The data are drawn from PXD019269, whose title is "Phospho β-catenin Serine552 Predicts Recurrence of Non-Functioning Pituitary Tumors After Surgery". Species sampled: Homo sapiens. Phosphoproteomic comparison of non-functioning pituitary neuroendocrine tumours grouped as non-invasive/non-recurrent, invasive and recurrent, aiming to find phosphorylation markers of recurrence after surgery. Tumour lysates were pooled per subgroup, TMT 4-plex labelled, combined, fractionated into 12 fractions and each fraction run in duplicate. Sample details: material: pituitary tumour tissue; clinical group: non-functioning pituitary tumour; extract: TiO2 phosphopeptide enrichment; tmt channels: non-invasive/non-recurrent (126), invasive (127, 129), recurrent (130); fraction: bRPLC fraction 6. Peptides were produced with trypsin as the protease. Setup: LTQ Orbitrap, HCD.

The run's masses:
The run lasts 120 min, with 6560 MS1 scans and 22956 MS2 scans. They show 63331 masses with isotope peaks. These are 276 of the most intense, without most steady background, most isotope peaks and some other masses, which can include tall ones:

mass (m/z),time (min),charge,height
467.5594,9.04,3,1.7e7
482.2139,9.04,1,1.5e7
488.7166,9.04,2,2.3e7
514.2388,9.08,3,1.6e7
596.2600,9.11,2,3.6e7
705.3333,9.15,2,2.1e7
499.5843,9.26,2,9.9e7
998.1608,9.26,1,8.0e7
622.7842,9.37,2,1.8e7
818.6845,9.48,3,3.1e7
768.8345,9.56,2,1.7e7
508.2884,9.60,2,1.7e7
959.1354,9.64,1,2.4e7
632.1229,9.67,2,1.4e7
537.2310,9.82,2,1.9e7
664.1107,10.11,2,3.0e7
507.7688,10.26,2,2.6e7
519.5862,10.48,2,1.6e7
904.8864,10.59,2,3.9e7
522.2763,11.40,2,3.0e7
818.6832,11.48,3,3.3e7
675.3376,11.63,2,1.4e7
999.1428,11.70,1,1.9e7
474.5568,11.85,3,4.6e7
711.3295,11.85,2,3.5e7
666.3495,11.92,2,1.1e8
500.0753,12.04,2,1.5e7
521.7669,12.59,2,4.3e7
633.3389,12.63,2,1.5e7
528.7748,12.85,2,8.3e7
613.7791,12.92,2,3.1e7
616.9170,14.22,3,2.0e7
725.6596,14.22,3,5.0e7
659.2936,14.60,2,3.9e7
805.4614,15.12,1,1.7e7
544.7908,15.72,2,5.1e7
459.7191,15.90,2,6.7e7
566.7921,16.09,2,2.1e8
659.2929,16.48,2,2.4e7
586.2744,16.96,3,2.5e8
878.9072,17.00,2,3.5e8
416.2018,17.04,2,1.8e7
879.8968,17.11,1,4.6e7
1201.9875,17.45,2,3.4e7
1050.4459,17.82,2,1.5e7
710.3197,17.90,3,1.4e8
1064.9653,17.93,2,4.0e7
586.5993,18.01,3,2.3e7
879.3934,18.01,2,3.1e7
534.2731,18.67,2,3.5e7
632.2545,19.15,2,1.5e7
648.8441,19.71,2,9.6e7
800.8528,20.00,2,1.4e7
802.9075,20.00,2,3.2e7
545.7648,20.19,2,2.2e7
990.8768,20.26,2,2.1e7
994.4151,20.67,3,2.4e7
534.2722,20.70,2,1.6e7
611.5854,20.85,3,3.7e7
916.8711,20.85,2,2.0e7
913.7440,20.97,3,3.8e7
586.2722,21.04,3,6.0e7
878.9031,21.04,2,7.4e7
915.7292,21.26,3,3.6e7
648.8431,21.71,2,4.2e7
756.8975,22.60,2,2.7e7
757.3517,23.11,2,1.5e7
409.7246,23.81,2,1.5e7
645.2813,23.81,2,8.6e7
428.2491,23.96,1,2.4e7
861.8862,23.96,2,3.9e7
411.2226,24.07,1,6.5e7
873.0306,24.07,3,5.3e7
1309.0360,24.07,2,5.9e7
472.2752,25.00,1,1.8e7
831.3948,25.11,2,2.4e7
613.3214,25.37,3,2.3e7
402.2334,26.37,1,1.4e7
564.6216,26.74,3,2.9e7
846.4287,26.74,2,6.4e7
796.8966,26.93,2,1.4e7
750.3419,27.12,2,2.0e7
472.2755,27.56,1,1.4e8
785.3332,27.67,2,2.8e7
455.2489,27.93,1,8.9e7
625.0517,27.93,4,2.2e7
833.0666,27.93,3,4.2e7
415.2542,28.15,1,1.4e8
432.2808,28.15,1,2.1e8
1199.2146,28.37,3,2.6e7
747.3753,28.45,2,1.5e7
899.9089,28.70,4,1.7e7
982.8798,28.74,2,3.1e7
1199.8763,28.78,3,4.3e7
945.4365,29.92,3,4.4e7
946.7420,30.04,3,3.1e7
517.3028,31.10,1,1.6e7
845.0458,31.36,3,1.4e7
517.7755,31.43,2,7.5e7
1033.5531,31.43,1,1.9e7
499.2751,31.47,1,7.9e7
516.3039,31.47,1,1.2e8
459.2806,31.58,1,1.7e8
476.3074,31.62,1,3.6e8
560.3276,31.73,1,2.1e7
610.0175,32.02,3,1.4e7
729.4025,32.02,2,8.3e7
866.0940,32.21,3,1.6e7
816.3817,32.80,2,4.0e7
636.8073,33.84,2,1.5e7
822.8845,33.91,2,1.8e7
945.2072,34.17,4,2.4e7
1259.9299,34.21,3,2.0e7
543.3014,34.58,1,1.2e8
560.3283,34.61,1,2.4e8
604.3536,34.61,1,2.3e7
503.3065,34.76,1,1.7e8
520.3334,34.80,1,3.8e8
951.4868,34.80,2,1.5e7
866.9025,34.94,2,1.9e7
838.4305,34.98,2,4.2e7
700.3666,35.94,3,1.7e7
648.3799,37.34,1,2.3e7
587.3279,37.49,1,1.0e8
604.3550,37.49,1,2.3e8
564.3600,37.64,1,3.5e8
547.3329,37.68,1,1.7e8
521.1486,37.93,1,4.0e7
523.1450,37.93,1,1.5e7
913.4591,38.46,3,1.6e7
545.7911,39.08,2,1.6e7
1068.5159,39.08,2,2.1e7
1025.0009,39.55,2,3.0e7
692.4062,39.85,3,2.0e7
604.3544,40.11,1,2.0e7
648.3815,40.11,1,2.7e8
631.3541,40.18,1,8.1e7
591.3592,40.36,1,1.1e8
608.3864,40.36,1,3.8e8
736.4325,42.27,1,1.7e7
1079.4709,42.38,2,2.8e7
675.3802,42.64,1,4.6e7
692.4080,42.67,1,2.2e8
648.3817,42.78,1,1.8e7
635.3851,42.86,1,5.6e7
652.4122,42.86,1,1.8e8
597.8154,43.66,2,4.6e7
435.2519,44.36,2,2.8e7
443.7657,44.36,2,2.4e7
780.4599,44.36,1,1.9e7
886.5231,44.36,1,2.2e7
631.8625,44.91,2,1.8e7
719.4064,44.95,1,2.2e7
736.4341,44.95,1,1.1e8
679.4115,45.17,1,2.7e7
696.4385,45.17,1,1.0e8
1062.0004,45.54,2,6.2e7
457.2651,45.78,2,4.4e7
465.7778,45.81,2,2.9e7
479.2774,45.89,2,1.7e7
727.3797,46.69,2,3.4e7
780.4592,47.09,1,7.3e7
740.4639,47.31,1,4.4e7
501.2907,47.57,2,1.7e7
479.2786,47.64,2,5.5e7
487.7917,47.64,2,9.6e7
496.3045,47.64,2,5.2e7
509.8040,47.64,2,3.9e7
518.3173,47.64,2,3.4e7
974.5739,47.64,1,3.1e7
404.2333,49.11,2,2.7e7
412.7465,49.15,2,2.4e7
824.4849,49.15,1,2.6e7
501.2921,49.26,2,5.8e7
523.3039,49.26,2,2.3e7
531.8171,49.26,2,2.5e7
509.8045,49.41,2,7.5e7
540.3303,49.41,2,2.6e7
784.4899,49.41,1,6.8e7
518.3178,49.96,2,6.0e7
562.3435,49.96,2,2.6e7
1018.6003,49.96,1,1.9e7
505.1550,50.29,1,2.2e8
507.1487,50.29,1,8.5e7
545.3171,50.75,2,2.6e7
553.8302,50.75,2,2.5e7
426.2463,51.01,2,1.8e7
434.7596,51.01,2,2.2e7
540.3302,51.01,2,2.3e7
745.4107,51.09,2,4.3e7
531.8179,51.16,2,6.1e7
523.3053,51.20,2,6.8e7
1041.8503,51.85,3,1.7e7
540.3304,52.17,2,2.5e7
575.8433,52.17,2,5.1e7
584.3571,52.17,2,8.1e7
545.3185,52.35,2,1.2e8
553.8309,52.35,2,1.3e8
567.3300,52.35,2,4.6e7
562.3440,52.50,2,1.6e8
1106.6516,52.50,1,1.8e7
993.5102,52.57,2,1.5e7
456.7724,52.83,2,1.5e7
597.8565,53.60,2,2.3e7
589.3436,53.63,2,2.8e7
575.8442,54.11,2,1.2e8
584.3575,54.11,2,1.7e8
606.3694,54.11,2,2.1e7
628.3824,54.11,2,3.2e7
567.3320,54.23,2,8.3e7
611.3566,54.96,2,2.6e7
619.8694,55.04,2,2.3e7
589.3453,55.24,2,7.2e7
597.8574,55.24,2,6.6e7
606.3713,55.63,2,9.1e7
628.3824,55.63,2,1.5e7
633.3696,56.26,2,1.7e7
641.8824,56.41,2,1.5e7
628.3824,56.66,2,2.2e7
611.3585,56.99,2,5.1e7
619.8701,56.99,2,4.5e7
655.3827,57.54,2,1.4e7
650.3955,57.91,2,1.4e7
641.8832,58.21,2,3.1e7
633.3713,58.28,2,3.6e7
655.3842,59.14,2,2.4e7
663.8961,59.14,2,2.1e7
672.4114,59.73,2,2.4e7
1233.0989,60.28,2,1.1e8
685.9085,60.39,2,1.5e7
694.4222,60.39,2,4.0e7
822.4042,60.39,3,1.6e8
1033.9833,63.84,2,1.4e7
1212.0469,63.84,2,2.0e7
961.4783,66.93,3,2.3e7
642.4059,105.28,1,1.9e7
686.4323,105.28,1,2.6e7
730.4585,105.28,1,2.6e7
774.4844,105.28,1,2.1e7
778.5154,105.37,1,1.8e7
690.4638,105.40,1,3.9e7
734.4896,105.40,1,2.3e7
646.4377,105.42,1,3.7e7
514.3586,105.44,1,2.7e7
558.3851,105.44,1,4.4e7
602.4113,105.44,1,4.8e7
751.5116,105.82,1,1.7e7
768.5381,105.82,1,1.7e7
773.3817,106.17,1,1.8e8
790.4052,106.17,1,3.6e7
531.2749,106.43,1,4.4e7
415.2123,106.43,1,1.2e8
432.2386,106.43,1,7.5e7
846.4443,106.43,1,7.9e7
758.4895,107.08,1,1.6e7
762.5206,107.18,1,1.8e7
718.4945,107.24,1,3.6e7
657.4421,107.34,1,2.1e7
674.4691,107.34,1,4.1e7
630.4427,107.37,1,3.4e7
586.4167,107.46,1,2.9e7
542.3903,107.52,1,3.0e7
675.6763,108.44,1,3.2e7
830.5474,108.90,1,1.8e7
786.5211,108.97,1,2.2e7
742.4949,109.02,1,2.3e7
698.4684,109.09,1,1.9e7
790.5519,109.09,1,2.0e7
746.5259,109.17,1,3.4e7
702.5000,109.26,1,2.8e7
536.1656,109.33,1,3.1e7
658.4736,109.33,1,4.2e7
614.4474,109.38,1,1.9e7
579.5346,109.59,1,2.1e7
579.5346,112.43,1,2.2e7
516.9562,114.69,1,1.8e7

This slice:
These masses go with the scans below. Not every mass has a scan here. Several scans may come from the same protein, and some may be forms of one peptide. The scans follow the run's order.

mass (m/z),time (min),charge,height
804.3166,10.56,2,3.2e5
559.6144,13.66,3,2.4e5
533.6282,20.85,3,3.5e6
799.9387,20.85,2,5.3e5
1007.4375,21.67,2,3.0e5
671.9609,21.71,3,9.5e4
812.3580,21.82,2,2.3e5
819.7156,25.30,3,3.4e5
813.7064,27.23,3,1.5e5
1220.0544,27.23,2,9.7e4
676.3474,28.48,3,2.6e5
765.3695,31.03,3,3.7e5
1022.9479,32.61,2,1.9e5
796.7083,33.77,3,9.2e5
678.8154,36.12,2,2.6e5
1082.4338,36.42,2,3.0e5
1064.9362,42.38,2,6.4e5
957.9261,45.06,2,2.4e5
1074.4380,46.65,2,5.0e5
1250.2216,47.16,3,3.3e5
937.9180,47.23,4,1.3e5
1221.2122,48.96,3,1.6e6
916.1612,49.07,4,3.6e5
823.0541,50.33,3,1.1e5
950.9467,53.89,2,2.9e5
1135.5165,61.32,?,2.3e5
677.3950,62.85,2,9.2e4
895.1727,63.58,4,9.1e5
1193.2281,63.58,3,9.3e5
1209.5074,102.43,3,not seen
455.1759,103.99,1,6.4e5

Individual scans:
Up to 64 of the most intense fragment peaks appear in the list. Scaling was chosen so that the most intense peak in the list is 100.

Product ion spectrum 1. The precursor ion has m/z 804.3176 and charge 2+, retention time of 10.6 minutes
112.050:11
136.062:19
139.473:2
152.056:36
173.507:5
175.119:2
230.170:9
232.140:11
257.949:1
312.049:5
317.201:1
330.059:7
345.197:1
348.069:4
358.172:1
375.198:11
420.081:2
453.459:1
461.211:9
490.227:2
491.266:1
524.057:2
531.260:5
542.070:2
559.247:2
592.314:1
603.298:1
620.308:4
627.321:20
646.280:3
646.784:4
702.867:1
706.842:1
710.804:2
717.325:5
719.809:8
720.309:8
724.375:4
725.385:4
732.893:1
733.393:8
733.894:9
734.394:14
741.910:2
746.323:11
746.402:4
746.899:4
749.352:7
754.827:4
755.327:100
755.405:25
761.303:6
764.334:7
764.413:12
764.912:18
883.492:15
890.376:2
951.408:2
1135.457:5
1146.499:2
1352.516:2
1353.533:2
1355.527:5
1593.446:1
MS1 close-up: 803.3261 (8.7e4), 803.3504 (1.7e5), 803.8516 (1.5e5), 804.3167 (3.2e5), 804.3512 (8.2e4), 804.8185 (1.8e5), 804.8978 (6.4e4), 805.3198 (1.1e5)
Assignments: 375.198 y3 +REA; 490.227 y4 +D; 317.201 b1 +[+229.1629]-S; 491.266 b3 +SS; 620.308 b4 +E; 749.352 b5 +E; 951.408 b7 +SD; 358.172 y3-NH3; 559.247 y5-H3PO4; 761.303 y7-H3PO4; 1135.457 b9-H3PO4; 646.280 b10-H3PO4++; 710.804 b11-H3PO4++; 592.314 a4; 755.327 prec-H3PO4++; 230.170 intact tag; 646.784 b10-H3PO4++ 13C
Sequences that fit:
- [+229.1629]-SSSEESDS[+79.9663]DREA	95%

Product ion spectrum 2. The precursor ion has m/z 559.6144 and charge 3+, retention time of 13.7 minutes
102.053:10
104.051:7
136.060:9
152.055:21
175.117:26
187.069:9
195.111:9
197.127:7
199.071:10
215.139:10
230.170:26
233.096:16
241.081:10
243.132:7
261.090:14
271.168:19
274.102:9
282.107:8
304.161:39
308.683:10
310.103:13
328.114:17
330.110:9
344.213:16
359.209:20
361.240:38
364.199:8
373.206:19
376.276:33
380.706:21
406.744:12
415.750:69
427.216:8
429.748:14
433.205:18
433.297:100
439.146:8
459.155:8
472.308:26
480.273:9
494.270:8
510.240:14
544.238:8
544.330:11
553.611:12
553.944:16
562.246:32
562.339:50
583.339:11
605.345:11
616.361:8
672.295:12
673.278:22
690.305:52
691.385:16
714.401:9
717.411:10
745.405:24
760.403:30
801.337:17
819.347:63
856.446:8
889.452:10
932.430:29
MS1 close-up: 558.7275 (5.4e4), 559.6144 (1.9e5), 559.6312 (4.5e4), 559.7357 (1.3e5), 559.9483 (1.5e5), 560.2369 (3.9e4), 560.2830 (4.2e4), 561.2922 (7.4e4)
Assignments: 175.117 y1 +R; 304.161 y2 +E; 433.205 y3 +E; 562.246 y4 +E; 690.305 y5 +Q; 819.347 y6 +E; 932.430 y7 +L; 472.308 b3 +GGK[+229.1629]; 616.361 b5 +SG; 308.683 b5++; 745.405 b6 +E; 373.206 b6++; 429.748 b7++ +L; 494.270 b8++ +E; 544.238 y4-H2O; 672.295 y5-H2O; 673.278 y5-NH3; 801.337 y6-H2O; 271.168 b4-H2O++; 364.199 b6-H2O++; 717.411 a6; 553.611 prec-H2O+++; 553.944 prec-NH3+++; 274.102 int SGE; 102.053 immonium E; 230.170 intact tag
Sequences that fit:
- GGK[+229.1629]SGELEQEEER	99%

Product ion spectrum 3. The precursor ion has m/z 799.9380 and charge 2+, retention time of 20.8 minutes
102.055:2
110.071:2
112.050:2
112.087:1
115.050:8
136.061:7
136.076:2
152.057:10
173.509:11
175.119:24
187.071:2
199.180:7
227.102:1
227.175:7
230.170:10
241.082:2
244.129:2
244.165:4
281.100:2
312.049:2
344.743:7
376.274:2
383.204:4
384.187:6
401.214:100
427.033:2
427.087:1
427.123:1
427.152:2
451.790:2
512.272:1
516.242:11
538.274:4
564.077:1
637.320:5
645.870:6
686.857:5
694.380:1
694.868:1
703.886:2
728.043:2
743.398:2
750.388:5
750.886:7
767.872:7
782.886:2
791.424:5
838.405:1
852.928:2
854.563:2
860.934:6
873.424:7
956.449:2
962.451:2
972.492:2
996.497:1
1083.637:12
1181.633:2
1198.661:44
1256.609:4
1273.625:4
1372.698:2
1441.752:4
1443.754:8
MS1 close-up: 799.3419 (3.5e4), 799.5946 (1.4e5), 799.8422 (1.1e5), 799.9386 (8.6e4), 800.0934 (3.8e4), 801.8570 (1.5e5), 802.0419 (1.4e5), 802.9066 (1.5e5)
Assignments: 175.119 y1 +R; 401.214 y3 +PE; 516.242 y4 +D; 1273.625 y9; 637.320 y9++; 1372.698 y10 +V; 686.857 y10++; 743.398 y11++ +L; 227.175 b2 +IL; 854.563 b6; 1083.637 b8 +ND; 1198.661 b9 +D; 383.204 y3-H2O; 384.187 y3-NH3; 1256.609 y9-NH3; 1181.633 b9-NH3; 199.180 a2; 791.424 prec-NH3++; 227.102 int PE; 102.055 immonium E; 112.087 immonium R-NH3; 230.170 intact tag
Sequences that fit:
- ILVGNK[+229.1629]NDDPER	99%

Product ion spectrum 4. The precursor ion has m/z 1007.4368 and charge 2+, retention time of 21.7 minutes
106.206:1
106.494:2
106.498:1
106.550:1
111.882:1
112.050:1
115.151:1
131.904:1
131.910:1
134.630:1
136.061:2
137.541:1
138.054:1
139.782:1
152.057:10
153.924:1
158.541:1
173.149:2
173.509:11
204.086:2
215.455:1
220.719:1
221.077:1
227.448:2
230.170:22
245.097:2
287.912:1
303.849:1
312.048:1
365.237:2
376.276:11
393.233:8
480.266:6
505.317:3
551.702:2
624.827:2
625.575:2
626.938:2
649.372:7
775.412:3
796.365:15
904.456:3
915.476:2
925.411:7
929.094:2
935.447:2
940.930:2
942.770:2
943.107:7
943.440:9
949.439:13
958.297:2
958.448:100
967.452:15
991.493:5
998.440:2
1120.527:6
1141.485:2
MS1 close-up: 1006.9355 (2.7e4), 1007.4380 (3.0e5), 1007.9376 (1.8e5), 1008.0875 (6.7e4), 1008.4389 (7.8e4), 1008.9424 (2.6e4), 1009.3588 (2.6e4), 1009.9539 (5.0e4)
Assignments: 376.276 y1 +K[+229.1629]; 505.317 y2 +E; 649.372 y4 +GS; 393.233 b1 +[+229.1629]-Y; 480.266 b2 +S; 796.365 b5 +SND; 925.411 b6 +E; 1141.485 b8 +SE; 775.412 y6-H3PO4; 904.456 y7-H3PO4; 991.493 y8-H3PO4; 1120.527 y9-H3PO4; 365.237 a1; 958.448 prec-H3PO4++; 998.440 prec-H2O++; 230.170 intact tag
Sequences that fit:
- [+229.1629]-YSSNDESEGS[+79.9663]GSEK[+229.1629]	95%

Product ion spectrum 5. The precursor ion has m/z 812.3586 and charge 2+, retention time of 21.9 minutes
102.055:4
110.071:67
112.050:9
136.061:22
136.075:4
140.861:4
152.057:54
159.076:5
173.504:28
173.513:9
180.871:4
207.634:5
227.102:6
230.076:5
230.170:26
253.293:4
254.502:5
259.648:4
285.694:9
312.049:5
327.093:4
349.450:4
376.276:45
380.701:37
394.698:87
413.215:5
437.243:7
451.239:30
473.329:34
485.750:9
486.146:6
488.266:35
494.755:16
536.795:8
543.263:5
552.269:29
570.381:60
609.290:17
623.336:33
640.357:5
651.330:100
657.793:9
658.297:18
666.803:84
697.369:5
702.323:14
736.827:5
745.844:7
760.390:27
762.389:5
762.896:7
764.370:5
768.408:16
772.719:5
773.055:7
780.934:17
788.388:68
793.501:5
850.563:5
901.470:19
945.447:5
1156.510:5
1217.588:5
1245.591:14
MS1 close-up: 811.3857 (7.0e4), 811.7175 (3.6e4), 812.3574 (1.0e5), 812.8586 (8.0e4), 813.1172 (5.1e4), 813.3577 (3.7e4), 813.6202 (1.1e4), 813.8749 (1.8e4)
Assignments: 488.266 b3 +[+229.1629]-GSN; 651.330 b4 +Y; 788.388 b5 +H; 901.470 b6 +L; 451.239 b6++; 494.755 b7++ +S; 552.269 b8++ +D; 609.290 b9++ +N; 666.803 b10++ +D; 702.323 b11++ +A; 745.844 b12++ +S; 485.750 b7-H2O++; 543.263 b8-H2O++; 657.793 b10-H2O++; 658.297 b10-NH3++; 736.827 b12-H2O++; 623.336 a4; 760.390 a5; 159.076 int AS; 230.076 int DN; 110.071 immonium H; 136.075 immonium Y; 230.170 intact tag
Sequences that fit:
- [+229.1629]-GSNYHLSDNDASD	99%

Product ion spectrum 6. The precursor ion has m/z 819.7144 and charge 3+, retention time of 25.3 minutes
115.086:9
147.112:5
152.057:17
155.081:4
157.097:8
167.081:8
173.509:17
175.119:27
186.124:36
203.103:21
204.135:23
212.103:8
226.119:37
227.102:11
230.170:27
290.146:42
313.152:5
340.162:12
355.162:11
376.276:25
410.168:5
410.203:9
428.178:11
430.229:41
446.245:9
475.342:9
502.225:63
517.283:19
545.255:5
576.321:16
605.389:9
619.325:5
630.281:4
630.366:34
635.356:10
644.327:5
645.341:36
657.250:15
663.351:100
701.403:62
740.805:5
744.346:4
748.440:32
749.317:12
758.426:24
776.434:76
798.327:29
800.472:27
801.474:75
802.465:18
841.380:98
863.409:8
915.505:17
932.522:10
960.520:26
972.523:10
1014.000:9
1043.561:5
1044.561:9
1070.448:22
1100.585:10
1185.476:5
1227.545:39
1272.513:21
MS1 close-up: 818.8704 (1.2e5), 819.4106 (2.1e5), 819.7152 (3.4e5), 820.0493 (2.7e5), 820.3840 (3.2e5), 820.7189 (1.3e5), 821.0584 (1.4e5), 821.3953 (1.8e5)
Assignments: 175.119 y1 +R; 290.146 y2 +D; 502.225 y4 +PD; 630.281 y5 +Q; 841.380 y7 +PN; 1070.448 y10 +GGD; 1185.476 y11 +D; 1272.513 y12 +S; 749.317 y14++ +PQ; 576.321 b4; 663.351 b5 +S; 776.434 b6 +I; 960.520 b8 +PS; 740.805 y14-NH3++; 645.341 b5-H2O; 758.426 b6-H2O; 635.356 a5; 748.440 a6; 932.522 a8; 203.103 int TT; 212.103 int PN; 226.119 int PQ; 313.152 int SPQ; 340.162 int PNQ; 410.203 int PSPQ; 428.178 int PQSD; 230.170 intact tag
Sequences that fit:
- [+229.1629]-GSTTSIPSPQSDGGDPNQPDDR	99%

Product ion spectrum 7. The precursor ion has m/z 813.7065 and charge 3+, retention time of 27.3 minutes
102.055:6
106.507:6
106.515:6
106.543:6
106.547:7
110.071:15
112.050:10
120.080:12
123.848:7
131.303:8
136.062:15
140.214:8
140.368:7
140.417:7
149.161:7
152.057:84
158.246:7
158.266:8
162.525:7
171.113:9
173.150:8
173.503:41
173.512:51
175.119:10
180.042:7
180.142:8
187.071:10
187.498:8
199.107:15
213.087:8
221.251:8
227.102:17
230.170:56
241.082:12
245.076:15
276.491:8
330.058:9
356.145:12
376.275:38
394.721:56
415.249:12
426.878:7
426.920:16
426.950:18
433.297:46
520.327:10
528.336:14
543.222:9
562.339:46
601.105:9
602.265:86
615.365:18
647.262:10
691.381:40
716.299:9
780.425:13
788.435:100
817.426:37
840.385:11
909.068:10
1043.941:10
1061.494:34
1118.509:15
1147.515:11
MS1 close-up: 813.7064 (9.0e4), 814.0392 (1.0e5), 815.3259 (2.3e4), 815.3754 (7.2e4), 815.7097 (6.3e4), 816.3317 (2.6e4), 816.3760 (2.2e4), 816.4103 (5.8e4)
Assignments: 376.275 y1 +K[+229.1629]; 433.297 y2 +G; 562.339 y3 +E; 691.381 y4 +E; 788.435 y5 +P; 394.721 y5++; 415.249 b2 +[+229.1629]-AN; 528.336 b3 +L; 615.365 b4 +S; 817.426 b6 +SD; 1061.494 b8 +ED; 1118.509 b9 +G; 356.145 int EPE; 102.055 immonium E; 230.170 intact tag
Sequences that fit:
- [+229.1629]-ANLSSDEDGSSDDEPEEGK[+229.1629]	99%

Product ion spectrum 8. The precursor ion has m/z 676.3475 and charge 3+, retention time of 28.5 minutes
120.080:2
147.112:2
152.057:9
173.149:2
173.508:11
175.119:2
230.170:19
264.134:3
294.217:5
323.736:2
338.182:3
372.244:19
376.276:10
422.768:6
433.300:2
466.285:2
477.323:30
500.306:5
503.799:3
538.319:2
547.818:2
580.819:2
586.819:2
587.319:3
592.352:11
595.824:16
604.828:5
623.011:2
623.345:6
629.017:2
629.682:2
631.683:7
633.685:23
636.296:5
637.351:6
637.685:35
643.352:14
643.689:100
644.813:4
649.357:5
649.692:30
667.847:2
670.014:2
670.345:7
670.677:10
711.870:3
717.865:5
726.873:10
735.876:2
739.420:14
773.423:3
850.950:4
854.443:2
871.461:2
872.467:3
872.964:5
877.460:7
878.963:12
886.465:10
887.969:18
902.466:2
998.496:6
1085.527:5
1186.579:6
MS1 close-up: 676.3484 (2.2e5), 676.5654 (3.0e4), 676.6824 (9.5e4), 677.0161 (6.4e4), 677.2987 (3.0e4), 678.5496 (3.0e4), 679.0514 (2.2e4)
Assignments: 376.276 y1 +K[+229.1629]; 477.323 y2 +T; 592.352 y3 +D; 739.420 y4 +F; 854.443 y5 +D; 998.496 y7 +GS; 1085.527 y8 +S; 1186.579 y9 +T; 294.217 b1++ +[+229.1629]-K[+229.1629]; 644.813 b8++; 372.244 b3-H3PO4++; 422.768 b4-H3PO4++; 466.285 b5-H3PO4++; 538.319 b7-H3PO4++; 595.824 b8-H3PO4++; 636.296 b8-NH3++; 726.873 b10-H3PO4++; 643.689 prec-H3PO4+++; 670.345 prec-H2O+++; 670.677 prec-NH3+++; 120.080 immonium F; 230.170 intact tag
Sequences that fit:
- [+229.1629]-K[+229.1629]SS[+79.9663]TSGSDFDTK[+229.1629]	80%
- [+229.1629]-K[+229.1629]S[+79.9663]STSGSDFDTK[+229.1629]	15%

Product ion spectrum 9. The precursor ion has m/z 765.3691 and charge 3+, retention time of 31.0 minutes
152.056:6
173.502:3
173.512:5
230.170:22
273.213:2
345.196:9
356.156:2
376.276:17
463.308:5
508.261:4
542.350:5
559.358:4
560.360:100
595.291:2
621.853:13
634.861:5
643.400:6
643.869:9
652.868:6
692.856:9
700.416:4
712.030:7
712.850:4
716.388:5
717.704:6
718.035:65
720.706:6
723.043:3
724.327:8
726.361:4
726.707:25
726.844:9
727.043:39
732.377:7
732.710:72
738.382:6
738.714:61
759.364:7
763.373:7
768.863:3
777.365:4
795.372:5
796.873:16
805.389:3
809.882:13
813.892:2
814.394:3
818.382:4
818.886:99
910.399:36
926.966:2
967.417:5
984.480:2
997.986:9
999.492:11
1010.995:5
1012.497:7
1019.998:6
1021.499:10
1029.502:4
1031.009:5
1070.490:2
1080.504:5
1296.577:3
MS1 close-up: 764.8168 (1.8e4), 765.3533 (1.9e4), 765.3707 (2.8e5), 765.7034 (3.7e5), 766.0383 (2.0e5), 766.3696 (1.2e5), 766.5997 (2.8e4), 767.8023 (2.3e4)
Assignments: 376.276 y1 +K[+229.1629]; 463.308 y2 +S; 560.360 y3 +P; 692.856 y10++; 345.196 b1 +[+229.1629]-D; 508.261 b2 +Y; 595.291 b3 +S; 795.372 b5 +EA; 910.399 b6 +D; 967.417 b7 +G; 1080.504 b8 +L; 1296.577 b10 +SE; 726.844 b11++ +R; 777.365 b12++ +T; 542.350 y3-H2O; 643.400 y4-H3PO4; 643.869 y10-H3PO4++; 818.886 b13-H3PO4++; 732.710 prec-H3PO4+++; 759.364 prec-H2O+++; 230.170 intact tag
Sequences that fit:
- [+229.1629]-DYSEADGLSERTT[+79.9663]PSK[+229.1629]	95%

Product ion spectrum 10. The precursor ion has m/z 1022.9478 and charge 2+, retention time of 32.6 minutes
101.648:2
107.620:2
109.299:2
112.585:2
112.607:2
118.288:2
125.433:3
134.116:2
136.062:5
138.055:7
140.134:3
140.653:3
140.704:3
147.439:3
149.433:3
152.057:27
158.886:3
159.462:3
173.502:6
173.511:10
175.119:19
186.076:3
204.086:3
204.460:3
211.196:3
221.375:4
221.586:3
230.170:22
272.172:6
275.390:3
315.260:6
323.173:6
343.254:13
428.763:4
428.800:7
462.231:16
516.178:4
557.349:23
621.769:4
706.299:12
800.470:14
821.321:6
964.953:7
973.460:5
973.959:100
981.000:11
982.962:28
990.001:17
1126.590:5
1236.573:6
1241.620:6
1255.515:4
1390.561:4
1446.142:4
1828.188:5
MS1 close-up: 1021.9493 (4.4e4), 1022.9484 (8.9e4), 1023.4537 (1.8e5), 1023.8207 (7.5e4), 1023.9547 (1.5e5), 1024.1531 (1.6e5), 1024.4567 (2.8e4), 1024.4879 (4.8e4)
Assignments: 175.119 y1 +R; 462.231 y4 +ATD; 706.299 y6 +ED; 821.321 y7 +D; 343.254 b1 +[+229.1629]-I; 557.349 b3 +VD; 800.470 b6 +SGV; 1390.561 y13-H3PO4; 1126.590 b9-H3PO4; 1241.620 b10-H3PO4; 315.260 a1; 973.959 prec-H3PO4++; 230.170 intact tag
Sequences that fit:
- [+229.1629]-IVDSGVQT[+79.9663]DDEDATDR	90%

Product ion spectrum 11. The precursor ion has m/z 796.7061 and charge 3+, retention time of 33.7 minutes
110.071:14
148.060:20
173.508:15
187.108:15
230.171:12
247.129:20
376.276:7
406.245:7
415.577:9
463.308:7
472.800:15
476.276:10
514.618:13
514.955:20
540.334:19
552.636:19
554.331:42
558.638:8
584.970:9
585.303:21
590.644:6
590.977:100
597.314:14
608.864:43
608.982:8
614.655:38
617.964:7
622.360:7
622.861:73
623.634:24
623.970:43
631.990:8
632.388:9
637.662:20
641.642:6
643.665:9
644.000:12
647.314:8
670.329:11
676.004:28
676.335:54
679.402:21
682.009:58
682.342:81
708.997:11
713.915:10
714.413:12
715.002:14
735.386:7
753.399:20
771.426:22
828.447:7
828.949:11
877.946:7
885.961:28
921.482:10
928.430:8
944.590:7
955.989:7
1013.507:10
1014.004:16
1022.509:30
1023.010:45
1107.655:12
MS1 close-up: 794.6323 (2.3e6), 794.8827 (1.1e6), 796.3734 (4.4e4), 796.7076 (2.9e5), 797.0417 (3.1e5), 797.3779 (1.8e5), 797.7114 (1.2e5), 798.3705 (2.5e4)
Assignments: 148.060 y1 +E; 247.129 y2 +V; 944.590 b5; 472.800 b5++; 1107.655 b6 +Y; 554.331 b6++; 622.861 b7++ +H; 679.402 b8++ +L; 713.915 b9-H3PO4++; 771.426 b10-H3PO4++; 828.447 b11-H3PO4++; 885.961 b12-H3PO4++; 921.482 b13-H3PO4++; 1022.509 b15-H3PO4++; 110.071 immonium H; 230.171 intact tag; 714.413 b9-H3PO4++ 13C; 828.949 b11-H3PO4++ 13C; 1023.010 b15-H3PO4++ 13C
Sequences that fit:
- [+229.1629]-VK[+229.1629]GSNYHLS[+79.9663]DNDASDVE	99%

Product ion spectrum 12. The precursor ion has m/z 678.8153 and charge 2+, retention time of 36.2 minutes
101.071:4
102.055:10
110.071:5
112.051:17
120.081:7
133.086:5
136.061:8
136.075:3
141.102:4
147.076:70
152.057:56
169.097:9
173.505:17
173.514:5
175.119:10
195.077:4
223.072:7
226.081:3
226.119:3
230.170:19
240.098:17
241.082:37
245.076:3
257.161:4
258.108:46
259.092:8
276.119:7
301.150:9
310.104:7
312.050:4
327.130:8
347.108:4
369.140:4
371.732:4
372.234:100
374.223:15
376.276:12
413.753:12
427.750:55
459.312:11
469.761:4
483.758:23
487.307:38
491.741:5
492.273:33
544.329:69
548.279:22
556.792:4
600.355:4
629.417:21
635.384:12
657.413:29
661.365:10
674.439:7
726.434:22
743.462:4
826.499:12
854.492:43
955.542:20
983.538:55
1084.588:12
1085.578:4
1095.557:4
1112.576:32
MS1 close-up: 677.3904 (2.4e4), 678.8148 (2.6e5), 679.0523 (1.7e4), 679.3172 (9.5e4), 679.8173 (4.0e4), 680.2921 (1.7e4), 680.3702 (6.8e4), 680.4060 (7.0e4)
Assignments: 147.076 y1 +Q; 276.119 y2 +E; 374.223 b2 +[+229.1629]-GS; 487.307 b3 +L; 544.329 b4 +G; 657.413 b5 +I; 258.108 y2-H2O; 259.092 y2-NH3; 726.434 b6-H3PO4; 854.492 b7-H3PO4; 983.538 b8-H3PO4; 1112.576 b9-H3PO4; 459.312 a3; 629.417 a5; 101.071 immonium Q; 102.055 immonium E; 230.170 intact tag
Sequences that fit:
- [+229.1629]-GSLGIS[+79.9663]QEEQ	99%

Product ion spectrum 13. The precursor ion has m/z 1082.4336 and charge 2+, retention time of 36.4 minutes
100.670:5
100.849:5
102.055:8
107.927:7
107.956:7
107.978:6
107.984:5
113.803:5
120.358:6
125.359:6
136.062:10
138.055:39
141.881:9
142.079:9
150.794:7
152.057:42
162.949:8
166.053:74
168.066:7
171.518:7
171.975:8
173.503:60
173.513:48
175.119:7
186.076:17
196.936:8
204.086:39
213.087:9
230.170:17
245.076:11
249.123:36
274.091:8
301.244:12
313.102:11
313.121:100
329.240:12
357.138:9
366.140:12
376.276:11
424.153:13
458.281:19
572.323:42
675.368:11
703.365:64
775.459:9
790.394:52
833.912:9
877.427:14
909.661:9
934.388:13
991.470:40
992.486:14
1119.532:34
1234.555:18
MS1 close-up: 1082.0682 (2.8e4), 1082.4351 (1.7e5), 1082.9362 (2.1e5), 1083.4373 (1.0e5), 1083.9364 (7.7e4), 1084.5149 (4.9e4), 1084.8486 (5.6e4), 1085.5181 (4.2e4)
Assignments: 166.053 y1 +M[+15.9949]; 313.121 y2 +F; 329.240 b1 +[+229.1629]-V; 458.281 b2 +E; 572.323 b3 +N; 703.365 b4 +M; 790.394 b5 +S; 877.427 b6 +S; 991.470 b7 +N; 1119.532 b8 +Q; 1234.555 b9 +D; 249.123 y2-CH4SO; 424.153 y3-H2O; 301.244 a1; 675.368 a4; 245.076 int DE; 102.055 immonium E; 230.170 intact tag
Sequences that fit:
- [+229.1629]-VENMSSNQDGNDSDEFM[+15.9949]	99%

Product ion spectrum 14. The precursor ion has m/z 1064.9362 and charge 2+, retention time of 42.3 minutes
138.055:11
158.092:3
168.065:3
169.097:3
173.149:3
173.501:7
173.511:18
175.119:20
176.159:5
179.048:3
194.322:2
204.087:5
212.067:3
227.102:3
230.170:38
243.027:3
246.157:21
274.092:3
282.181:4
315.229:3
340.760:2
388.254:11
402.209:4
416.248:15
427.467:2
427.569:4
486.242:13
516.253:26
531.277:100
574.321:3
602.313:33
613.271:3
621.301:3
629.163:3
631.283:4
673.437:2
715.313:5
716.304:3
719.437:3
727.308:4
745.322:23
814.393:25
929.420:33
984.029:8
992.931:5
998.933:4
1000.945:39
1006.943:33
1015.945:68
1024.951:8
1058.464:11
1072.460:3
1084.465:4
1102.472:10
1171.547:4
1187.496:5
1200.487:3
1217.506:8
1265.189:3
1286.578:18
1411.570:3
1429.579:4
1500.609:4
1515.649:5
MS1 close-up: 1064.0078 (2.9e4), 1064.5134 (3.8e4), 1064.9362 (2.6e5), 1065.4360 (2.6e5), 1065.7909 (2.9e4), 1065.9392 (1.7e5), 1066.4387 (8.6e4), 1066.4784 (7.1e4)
Assignments: 175.119 y1 +R; 246.157 y2 +A; 416.248 b1 +[+229.1629]-W; 531.277 b2 +D; 602.313 b3 +A; 814.393 b5 +PD; 929.420 b6 +D; 1058.464 b7 +E; 1171.547 b8 +L; 1286.578 b9 +D; 1515.649 b11 +ND; 158.092 y1-NH3; 402.209 y4-H3PO4; 516.253 y5-H3PO4; 631.283 y6-H3PO4; 745.322 y7-H3PO4; 1102.472 y10-H3PO4; 1217.506 y11-H3PO4; 1429.579 y13-H3PO4; 1500.609 y14-H3PO4; 388.254 a1; 574.321 a3; 1015.945 prec-H3PO4++; 169.097 int AP; 230.170 intact tag
Sequences that fit:
- [+229.1629]-WDAPDDELDNDNS[+79.9663]SAR	70%
- [+229.1629]-WDAPDDELDNDNSS[+79.9663]AR	25%

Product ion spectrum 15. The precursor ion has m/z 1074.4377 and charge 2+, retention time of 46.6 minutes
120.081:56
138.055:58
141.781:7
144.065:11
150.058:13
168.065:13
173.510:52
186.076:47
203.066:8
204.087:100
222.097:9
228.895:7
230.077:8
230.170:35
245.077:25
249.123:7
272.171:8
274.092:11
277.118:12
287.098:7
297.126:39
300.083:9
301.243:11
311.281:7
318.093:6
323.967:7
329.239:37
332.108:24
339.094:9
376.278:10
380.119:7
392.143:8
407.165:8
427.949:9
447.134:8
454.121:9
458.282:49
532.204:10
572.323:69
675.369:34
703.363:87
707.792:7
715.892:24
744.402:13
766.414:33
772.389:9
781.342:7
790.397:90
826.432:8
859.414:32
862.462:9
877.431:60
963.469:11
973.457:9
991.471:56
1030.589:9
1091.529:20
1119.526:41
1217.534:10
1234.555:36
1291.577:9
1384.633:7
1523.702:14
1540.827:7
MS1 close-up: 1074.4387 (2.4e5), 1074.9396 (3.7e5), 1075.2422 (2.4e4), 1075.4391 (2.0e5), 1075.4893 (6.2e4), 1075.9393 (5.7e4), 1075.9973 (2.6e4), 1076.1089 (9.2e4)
Relative to scan 13, the neutral mass is about 15.99 Da lighter. The peaks in common include that scan's b2, b3, b4, b5, b6, b7, b8 and b9. Shifted by that mass: scan 13's y1 to 150.058, y2 to 297.126.
Assignments: 150.058 y1 +M; 297.126 y2 +F; 329.239 b1 +[+229.1629]-V; 458.282 b2 +E; 572.323 b3 +N; 703.363 b4 +M; 790.397 b5 +S; 877.431 b6 +S; 991.471 b7 +N; 1119.526 b8 +Q; 1234.555 b9 +D; 1291.577 b10 +G; 772.389 b5-H2O; 859.414 b6-H2O; 973.457 b7-H2O; 1217.534 b9-NH3; 301.243 a1; 675.369 a4; 963.469 a7; 1091.529 a8; 203.066 int DS; 230.077 int ND; 245.077 int DE; 249.123 int EF-CO; 277.118 int EF; 287.098 int DGN; 300.083 int DSD-H2O; 318.093 int DSD; 332.108 int SDE; 392.143 int DEF; 447.134 int DSDE; 120.081 immonium F; 230.170 intact tag
Sequences that fit:
- [+229.1629]-VENMSSNQDGNDSDEFM	99%

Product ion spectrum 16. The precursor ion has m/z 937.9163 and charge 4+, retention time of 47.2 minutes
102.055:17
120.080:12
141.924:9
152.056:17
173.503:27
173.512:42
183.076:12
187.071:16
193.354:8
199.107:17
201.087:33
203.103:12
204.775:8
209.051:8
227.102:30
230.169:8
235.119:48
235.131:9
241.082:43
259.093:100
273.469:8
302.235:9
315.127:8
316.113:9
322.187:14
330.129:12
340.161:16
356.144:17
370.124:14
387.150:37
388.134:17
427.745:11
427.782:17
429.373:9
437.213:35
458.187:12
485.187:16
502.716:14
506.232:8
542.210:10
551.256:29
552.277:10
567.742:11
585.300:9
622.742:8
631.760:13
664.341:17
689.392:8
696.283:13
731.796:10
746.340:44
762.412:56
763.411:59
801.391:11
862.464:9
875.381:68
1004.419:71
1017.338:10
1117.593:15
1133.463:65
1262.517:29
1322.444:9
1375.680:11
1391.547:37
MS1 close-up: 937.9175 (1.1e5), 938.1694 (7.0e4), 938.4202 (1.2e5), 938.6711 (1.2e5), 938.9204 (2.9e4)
Assignments: 203.103 y2 +PS; 340.161 y3 +H; 437.213 y4 +P; 551.256 y5 +N; 664.341 y6 +L; 763.411 y7 +V; 1117.593 y11; 1375.680 y13 +EE; 801.391 y15++ +PE; 746.340 b4; 875.381 b5 +E; 1004.419 b6 +E; 1133.463 b7 +E; 1262.517 b8 +E; 1391.547 b9 +E; 316.113 int GEE; 330.129 int EEA; 356.144 int PEE; 370.124 int EEE-H2O; 387.150 int EAGE; 388.134 int EEE; 485.187 int PEEE; 542.210 int PEEEG; 102.055 immonium E; 230.169 intact tag
Sequences that fit:
- [+229.1629]-EEEEEEEEEAEAGEEAVPEEEGPTVVLNPHPS	99%

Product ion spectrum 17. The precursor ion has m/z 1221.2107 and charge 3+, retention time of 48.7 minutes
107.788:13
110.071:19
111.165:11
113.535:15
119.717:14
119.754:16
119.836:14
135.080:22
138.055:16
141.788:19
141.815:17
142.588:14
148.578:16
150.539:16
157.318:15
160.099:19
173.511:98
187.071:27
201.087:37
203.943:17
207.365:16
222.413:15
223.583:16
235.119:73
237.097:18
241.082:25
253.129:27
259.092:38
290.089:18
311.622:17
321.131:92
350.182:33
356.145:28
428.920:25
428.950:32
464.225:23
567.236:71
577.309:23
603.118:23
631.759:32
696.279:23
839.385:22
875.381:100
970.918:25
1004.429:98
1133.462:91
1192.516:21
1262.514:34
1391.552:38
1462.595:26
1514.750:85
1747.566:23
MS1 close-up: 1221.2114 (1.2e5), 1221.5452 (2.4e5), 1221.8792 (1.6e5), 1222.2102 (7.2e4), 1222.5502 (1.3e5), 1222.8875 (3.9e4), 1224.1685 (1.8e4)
Relative to scan 16, the neutral mass is about 87.03 Da lighter. Shared peaks include that scan's b5, b6, b7, b8 and b9. Moved by the same mass: scan 16's y3 to 253.129 (y2 here), y4 to 350.182 (y3 here), y5 to 464.225 (y4 here), y6 to 577.309 (y5 here).
Assignments: 253.129 y2 +HP; 350.182 y3 +P; 464.225 y4 +N; 577.309 y5 +L; 1514.750 y14; 875.381 b5; 1004.429 b6 +E; 1133.462 b7 +E; 1262.514 b8 +E; 1391.552 b9 +E; 1462.595 b10 +A; 235.119 y2-H2O; 356.145 int PEE; 110.071 immonium H
Sequences that fit:
- [+229.1629]-EEEEEEEEEAEAGEEAVPEEEGPTVVLNPHP	90%

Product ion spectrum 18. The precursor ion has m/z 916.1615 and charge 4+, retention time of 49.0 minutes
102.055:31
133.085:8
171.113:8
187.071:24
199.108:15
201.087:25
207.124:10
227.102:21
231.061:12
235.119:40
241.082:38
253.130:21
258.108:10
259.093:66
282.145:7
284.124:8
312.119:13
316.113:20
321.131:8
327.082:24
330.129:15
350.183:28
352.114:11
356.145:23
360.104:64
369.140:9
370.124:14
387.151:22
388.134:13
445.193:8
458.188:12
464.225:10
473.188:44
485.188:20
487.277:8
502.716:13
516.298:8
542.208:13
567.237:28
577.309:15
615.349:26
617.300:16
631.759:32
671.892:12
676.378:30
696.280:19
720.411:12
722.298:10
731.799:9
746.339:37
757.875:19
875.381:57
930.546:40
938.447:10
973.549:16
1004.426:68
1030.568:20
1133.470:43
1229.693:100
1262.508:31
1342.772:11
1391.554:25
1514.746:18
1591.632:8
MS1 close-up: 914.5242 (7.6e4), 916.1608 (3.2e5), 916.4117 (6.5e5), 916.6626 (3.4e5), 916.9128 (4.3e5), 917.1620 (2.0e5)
Same neutral mass as scan 17, in a different charge state and at about the same time. Shared peaks include scan 17's b7, b8, b9, y2, y3, y4, y5 and y14.
Assignments: 253.130 y2 +HP; 350.183 y3 +P; 464.225 y4 +N; 577.309 y5 +L; 676.378 y6 +V; 973.549 y9 +PTV; 487.277 y9++; 1030.568 y10 +G; 1514.746 y14; 757.875 y14++; 617.300 b3 +[+229.1629]-EEE; 746.339 b4 +E; 875.381 b5 +E; 1004.426 b6 +E; 1133.470 b7 +E; 1262.508 b8 +E; 1391.554 b9 +E; 1591.632 b11 +AE; 235.119 y2-H2O; 258.108 int EAG; 284.124 int EGP; 312.119 int EEA-H2O; 316.113 int GEE; 330.129 int EEA; 356.145 int PEE; 370.124 int EEE-H2O; 387.151 int EAGE; 388.134 int EEE; 485.188 int PEEE; 542.208 int PEEEG; 102.055 immonium E
Sequences that fit:
- [+229.1629]-EEEEEEEEEAEAGEEAVPEEEGPTVVLNPHP	99%

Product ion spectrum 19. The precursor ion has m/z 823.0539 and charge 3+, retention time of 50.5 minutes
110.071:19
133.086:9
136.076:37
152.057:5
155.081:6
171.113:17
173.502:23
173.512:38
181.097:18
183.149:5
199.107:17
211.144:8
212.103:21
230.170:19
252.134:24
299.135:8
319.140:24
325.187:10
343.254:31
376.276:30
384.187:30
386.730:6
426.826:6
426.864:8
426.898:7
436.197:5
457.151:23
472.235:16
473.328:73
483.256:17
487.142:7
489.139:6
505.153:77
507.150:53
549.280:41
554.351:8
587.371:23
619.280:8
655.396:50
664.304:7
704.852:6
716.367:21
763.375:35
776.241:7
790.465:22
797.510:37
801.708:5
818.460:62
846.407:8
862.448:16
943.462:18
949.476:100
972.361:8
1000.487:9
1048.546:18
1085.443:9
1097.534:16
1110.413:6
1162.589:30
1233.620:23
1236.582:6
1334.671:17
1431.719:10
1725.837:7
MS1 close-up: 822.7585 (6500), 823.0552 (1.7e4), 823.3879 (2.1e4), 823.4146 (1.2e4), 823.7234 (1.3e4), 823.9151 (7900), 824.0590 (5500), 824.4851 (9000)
Assignments: 319.140 y2 +HY; 619.280 y6; 846.407 y9 +GGL; 943.462 y10 +P; 472.235 y10++; 1000.487 y11 +G; 1097.534 y12 +P; 343.254 b1 +[+229.1629]-L; 554.351 b3 +PN; 655.396 b4 +T; 818.460 b5 +Y; 790.465 a5; 212.103 int GPG; 252.134 int PGP; 325.187 int PGGL; 110.071 immonium H; 136.076 immonium Y; 230.170 intact tag
Sequences that fit:
- [+229.1629]-LPNTYPNS[+79.9663]SSPGPGGLGGSVHY	35%
- [+229.1629]-LPNTYPNSSS[+79.9663]PGPGGLGGSVHY	35%
- [+229.1629]-LPNTYPNSS[+79.9663]SPGPGGLGGSVHY	15%

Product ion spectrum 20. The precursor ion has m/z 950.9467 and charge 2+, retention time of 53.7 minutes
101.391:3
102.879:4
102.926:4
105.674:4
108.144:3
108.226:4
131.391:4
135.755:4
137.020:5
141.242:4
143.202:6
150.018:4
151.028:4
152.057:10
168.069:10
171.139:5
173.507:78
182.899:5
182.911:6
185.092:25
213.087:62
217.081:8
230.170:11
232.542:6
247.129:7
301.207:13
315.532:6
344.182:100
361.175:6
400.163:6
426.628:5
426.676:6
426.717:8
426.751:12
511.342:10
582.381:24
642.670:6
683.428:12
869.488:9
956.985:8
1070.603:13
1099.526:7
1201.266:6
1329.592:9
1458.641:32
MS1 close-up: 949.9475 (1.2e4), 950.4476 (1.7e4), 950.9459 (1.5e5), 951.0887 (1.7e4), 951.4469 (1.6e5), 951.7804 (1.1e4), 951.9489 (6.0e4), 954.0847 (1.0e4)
Assignments: 247.129 y2 +DL; 344.182 y3 +P; 301.207 b1 +[+229.1629]-A; 511.342 b3 +PL; 582.381 b4 +A; 683.428 b5 +T; 869.488 b7 +GE; 1329.592 b11; 1458.641 b12 +E; 230.170 intact tag
Sequences that fit:
- [+229.1629]-APLATGEDDDDEVPDL	99%

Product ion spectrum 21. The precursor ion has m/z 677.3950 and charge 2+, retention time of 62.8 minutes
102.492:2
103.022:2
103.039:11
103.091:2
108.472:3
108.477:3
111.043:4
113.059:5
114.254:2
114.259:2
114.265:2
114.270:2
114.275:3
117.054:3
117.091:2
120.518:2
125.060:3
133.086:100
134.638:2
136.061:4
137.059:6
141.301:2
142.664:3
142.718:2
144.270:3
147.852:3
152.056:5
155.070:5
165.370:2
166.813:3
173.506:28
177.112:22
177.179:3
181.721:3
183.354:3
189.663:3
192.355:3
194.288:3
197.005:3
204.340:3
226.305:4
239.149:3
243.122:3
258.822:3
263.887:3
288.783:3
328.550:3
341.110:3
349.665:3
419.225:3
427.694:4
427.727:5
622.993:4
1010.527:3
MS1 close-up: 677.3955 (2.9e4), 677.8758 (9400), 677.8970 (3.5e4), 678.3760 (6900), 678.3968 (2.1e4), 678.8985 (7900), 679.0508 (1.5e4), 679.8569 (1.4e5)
Assignments: no assignments
Sequences that fit: no confident match

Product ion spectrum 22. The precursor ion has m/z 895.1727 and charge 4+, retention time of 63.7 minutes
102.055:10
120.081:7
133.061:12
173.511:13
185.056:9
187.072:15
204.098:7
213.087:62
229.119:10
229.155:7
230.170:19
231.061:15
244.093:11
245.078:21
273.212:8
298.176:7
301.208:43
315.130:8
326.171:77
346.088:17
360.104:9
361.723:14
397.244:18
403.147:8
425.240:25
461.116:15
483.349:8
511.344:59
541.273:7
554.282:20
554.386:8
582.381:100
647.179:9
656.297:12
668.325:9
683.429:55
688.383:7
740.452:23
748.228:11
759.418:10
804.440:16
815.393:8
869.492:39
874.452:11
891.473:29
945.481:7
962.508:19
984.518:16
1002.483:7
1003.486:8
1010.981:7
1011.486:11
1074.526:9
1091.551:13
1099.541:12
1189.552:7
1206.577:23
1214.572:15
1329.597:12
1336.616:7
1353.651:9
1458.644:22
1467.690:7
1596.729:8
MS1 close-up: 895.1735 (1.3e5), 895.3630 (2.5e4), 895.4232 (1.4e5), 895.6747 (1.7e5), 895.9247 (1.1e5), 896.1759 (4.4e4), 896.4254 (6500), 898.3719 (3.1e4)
Relative to scan 20, the neutral mass is about 1676.78 Da heavier. The peaks in common include that scan's b1, b3, b4, b5, b7, b11 and b12.
Assignments: 133.061 y1 +N; 204.098 y2 +A; 804.440 y5 +K[+229.1629]NE; 891.473 y6 +S; 962.508 y7 +A; 1091.551 y8 +E; 1206.577 y9 +D; 1353.651 y10 +F; 1467.690 y11 +N; 1596.729 y12 +E; 1010.981 y16++; 301.208 b1 +[+229.1629]-A; 511.344 b3 +PL; 582.381 b4 +A; 683.429 b5 +T; 740.452 b6 +G; 869.492 b7 +E; 984.518 b8 +D; 1099.541 b9 +D; 1214.572 b10 +D; 1329.597 b11 +D; 1458.644 b12 +E; 187.072 y2-NH3; 315.130 y3-H2O; 874.452 y6-NH3; 945.481 y7-NH3; 1074.526 y8-NH3; 1189.552 y9-NH3; 1336.616 y10-NH3; 668.325 y10-H2O++; 1002.483 y16-NH3++; 273.212 a1; 483.349 a3; 554.386 a4; 213.087 int PD; 229.119 int EV; 231.061 int DD; 244.093 int EN; 245.078 int ED; 326.171 int EVP; 346.088 int DDD; 360.104 int EDD; 403.147 int TGED; 425.240 int VPDL; 461.116 int DDDD; 554.282 int PDLVE; 688.383 int SK[+229.1629]NE; 102.055 immonium E; 120.081 immonium F; 230.170 intact tag; 1011.486 y16++ 13C
Sequences that fit:
- [+229.1629]-APLATGEDDDDEVPDLVENFDEASK[+229.1629]NEAN	99%

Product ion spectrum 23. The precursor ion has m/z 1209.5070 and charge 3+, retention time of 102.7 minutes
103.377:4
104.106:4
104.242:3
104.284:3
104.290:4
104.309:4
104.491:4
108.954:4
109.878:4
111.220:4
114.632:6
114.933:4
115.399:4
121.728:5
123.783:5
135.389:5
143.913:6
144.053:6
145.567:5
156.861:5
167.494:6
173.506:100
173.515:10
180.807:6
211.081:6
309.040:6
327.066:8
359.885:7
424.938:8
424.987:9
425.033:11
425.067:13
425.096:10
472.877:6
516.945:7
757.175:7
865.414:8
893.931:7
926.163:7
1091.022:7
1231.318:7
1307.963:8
Assignments: no assignments
Sequences that fit: unknown

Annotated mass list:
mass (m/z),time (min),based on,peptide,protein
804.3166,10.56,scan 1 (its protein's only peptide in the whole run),[+229.1629]-SSSEESDS[+79.9663]DREA,TCOF1 (rests on one peptide)
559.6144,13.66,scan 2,GGK[+229.1629]SGELEQEEER,CHGA
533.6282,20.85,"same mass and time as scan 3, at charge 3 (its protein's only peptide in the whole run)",ILVGNK[+229.1629]NDDPER,RAB35 (rests on one peptide)
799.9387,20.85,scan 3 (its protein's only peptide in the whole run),ILVGNK[+229.1629]NDDPER,RAB35 (rests on one peptide)
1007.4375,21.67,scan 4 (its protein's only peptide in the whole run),[+229.1629]-YSSNDESEGS[+79.9663]GSEK[+229.1629],RSF1 (rests on one peptide)
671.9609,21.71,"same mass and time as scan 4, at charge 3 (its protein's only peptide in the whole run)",[+229.1629]-YSSNDESEGS[+79.9663]GSEK[+229.1629],RSF1 (rests on one peptide)
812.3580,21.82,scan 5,[+229.1629]-GSNYHLSDNDASD,SLC2A13
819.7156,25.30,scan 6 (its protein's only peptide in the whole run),[+229.1629]-GSTTSIPSPQSDGGDPNQPDDR,MB21D2 (rests on one peptide)
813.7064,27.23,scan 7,[+229.1629]-ANLSSDEDGSSDDEPEEGK[+229.1629],ATRX
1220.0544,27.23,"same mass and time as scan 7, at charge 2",[+229.1629]-ANLSSDEDGSSDDEPEEGK[+229.1629],ATRX
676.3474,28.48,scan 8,[+229.1629]-K[+229.1629]SS[+79.9663]TSGSDFDTK[+229.1629] (site uncertain),ATRX
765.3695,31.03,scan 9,[+229.1629]-DYSEADGLSERTT[+79.9663]PSK[+229.1629],EPB41L1
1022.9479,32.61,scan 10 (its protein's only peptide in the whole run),[+229.1629]-IVDSGVQT[+79.9663]DDEDATDR,PCLO (rests on one peptide)
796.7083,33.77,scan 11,[+229.1629]-VK[+229.1629]GSNYHLS[+79.9663]DNDASDVE,SLC2A13
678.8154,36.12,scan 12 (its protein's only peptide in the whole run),[+229.1629]-GSLGIS[+79.9663]QEEQ,SPG21 (rests on one peptide)
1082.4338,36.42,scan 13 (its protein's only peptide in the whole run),[+229.1629]-VENMSSNQDGNDSDEFM[+15.9949],CCDC25 (rests on one peptide)
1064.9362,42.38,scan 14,[+229.1629]-WDAPDDELDNDNS[+79.9663]SAR (site uncertain),SPTB
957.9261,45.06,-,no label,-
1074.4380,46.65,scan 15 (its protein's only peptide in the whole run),[+229.1629]-VENMSSNQDGNDSDEFM,CCDC25 (rests on one peptide)
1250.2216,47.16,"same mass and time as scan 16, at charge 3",[+229.1629]-EEEEEEEEEAEAGEEAVPEEEGPTVVLNPHPS,CHGA
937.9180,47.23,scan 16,[+229.1629]-EEEEEEEEEAEAGEEAVPEEEGPTVVLNPHPS,CHGA
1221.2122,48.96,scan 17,[+229.1629]-EEEEEEEEEAEAGEEAVPEEEGPTVVLNPHP,CHGA
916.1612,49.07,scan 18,[+229.1629]-EEEEEEEEEAEAGEEAVPEEEGPTVVLNPHP,CHGA
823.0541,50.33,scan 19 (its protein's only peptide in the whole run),[+229.1629]-LPNTYPNS[+79.9663]SSPGPGGLGGSVHY (site uncertain),DOCK7 (rests on one peptide)
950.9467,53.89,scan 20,[+229.1629]-APLATGEDDDDEVPDL,BTF3
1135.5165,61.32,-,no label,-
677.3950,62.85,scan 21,no label,-
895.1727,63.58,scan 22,[+229.1629]-APLATGEDDDDEVPDLVENFDEASK[+229.1629]NEAN,BTF3
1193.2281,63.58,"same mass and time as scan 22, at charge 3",[+229.1629]-APLATGEDDDDEVPDLVENFDEASK[+229.1629]NEAN,BTF3
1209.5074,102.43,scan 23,no label,-
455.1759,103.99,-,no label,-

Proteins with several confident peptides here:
- Scans 2, 16, 17 and 18: 3 peptides of Chromogranin-A (CHGA, P10645). These scans cover residues 228-259 and 319-331 of its 457 residues.
- Scans 5 and 11: 2 peptides of Proton myo-inositol cotransporter (SLC2A13, Q96QE2). These scans cover residues 632-648 of its 648 residues.
- Scans 7 and 8: 2 peptides of Transcriptional regulator ATRX (ATRX, P46100). These scans cover residues 782-793 and 1282-1300 of its 2492 residues.
- Scans 20 and 22: 2 peptides of Transcription factor BTF3 (BTF3, P20290). These scans cover residues 178-206 of its 206 residues.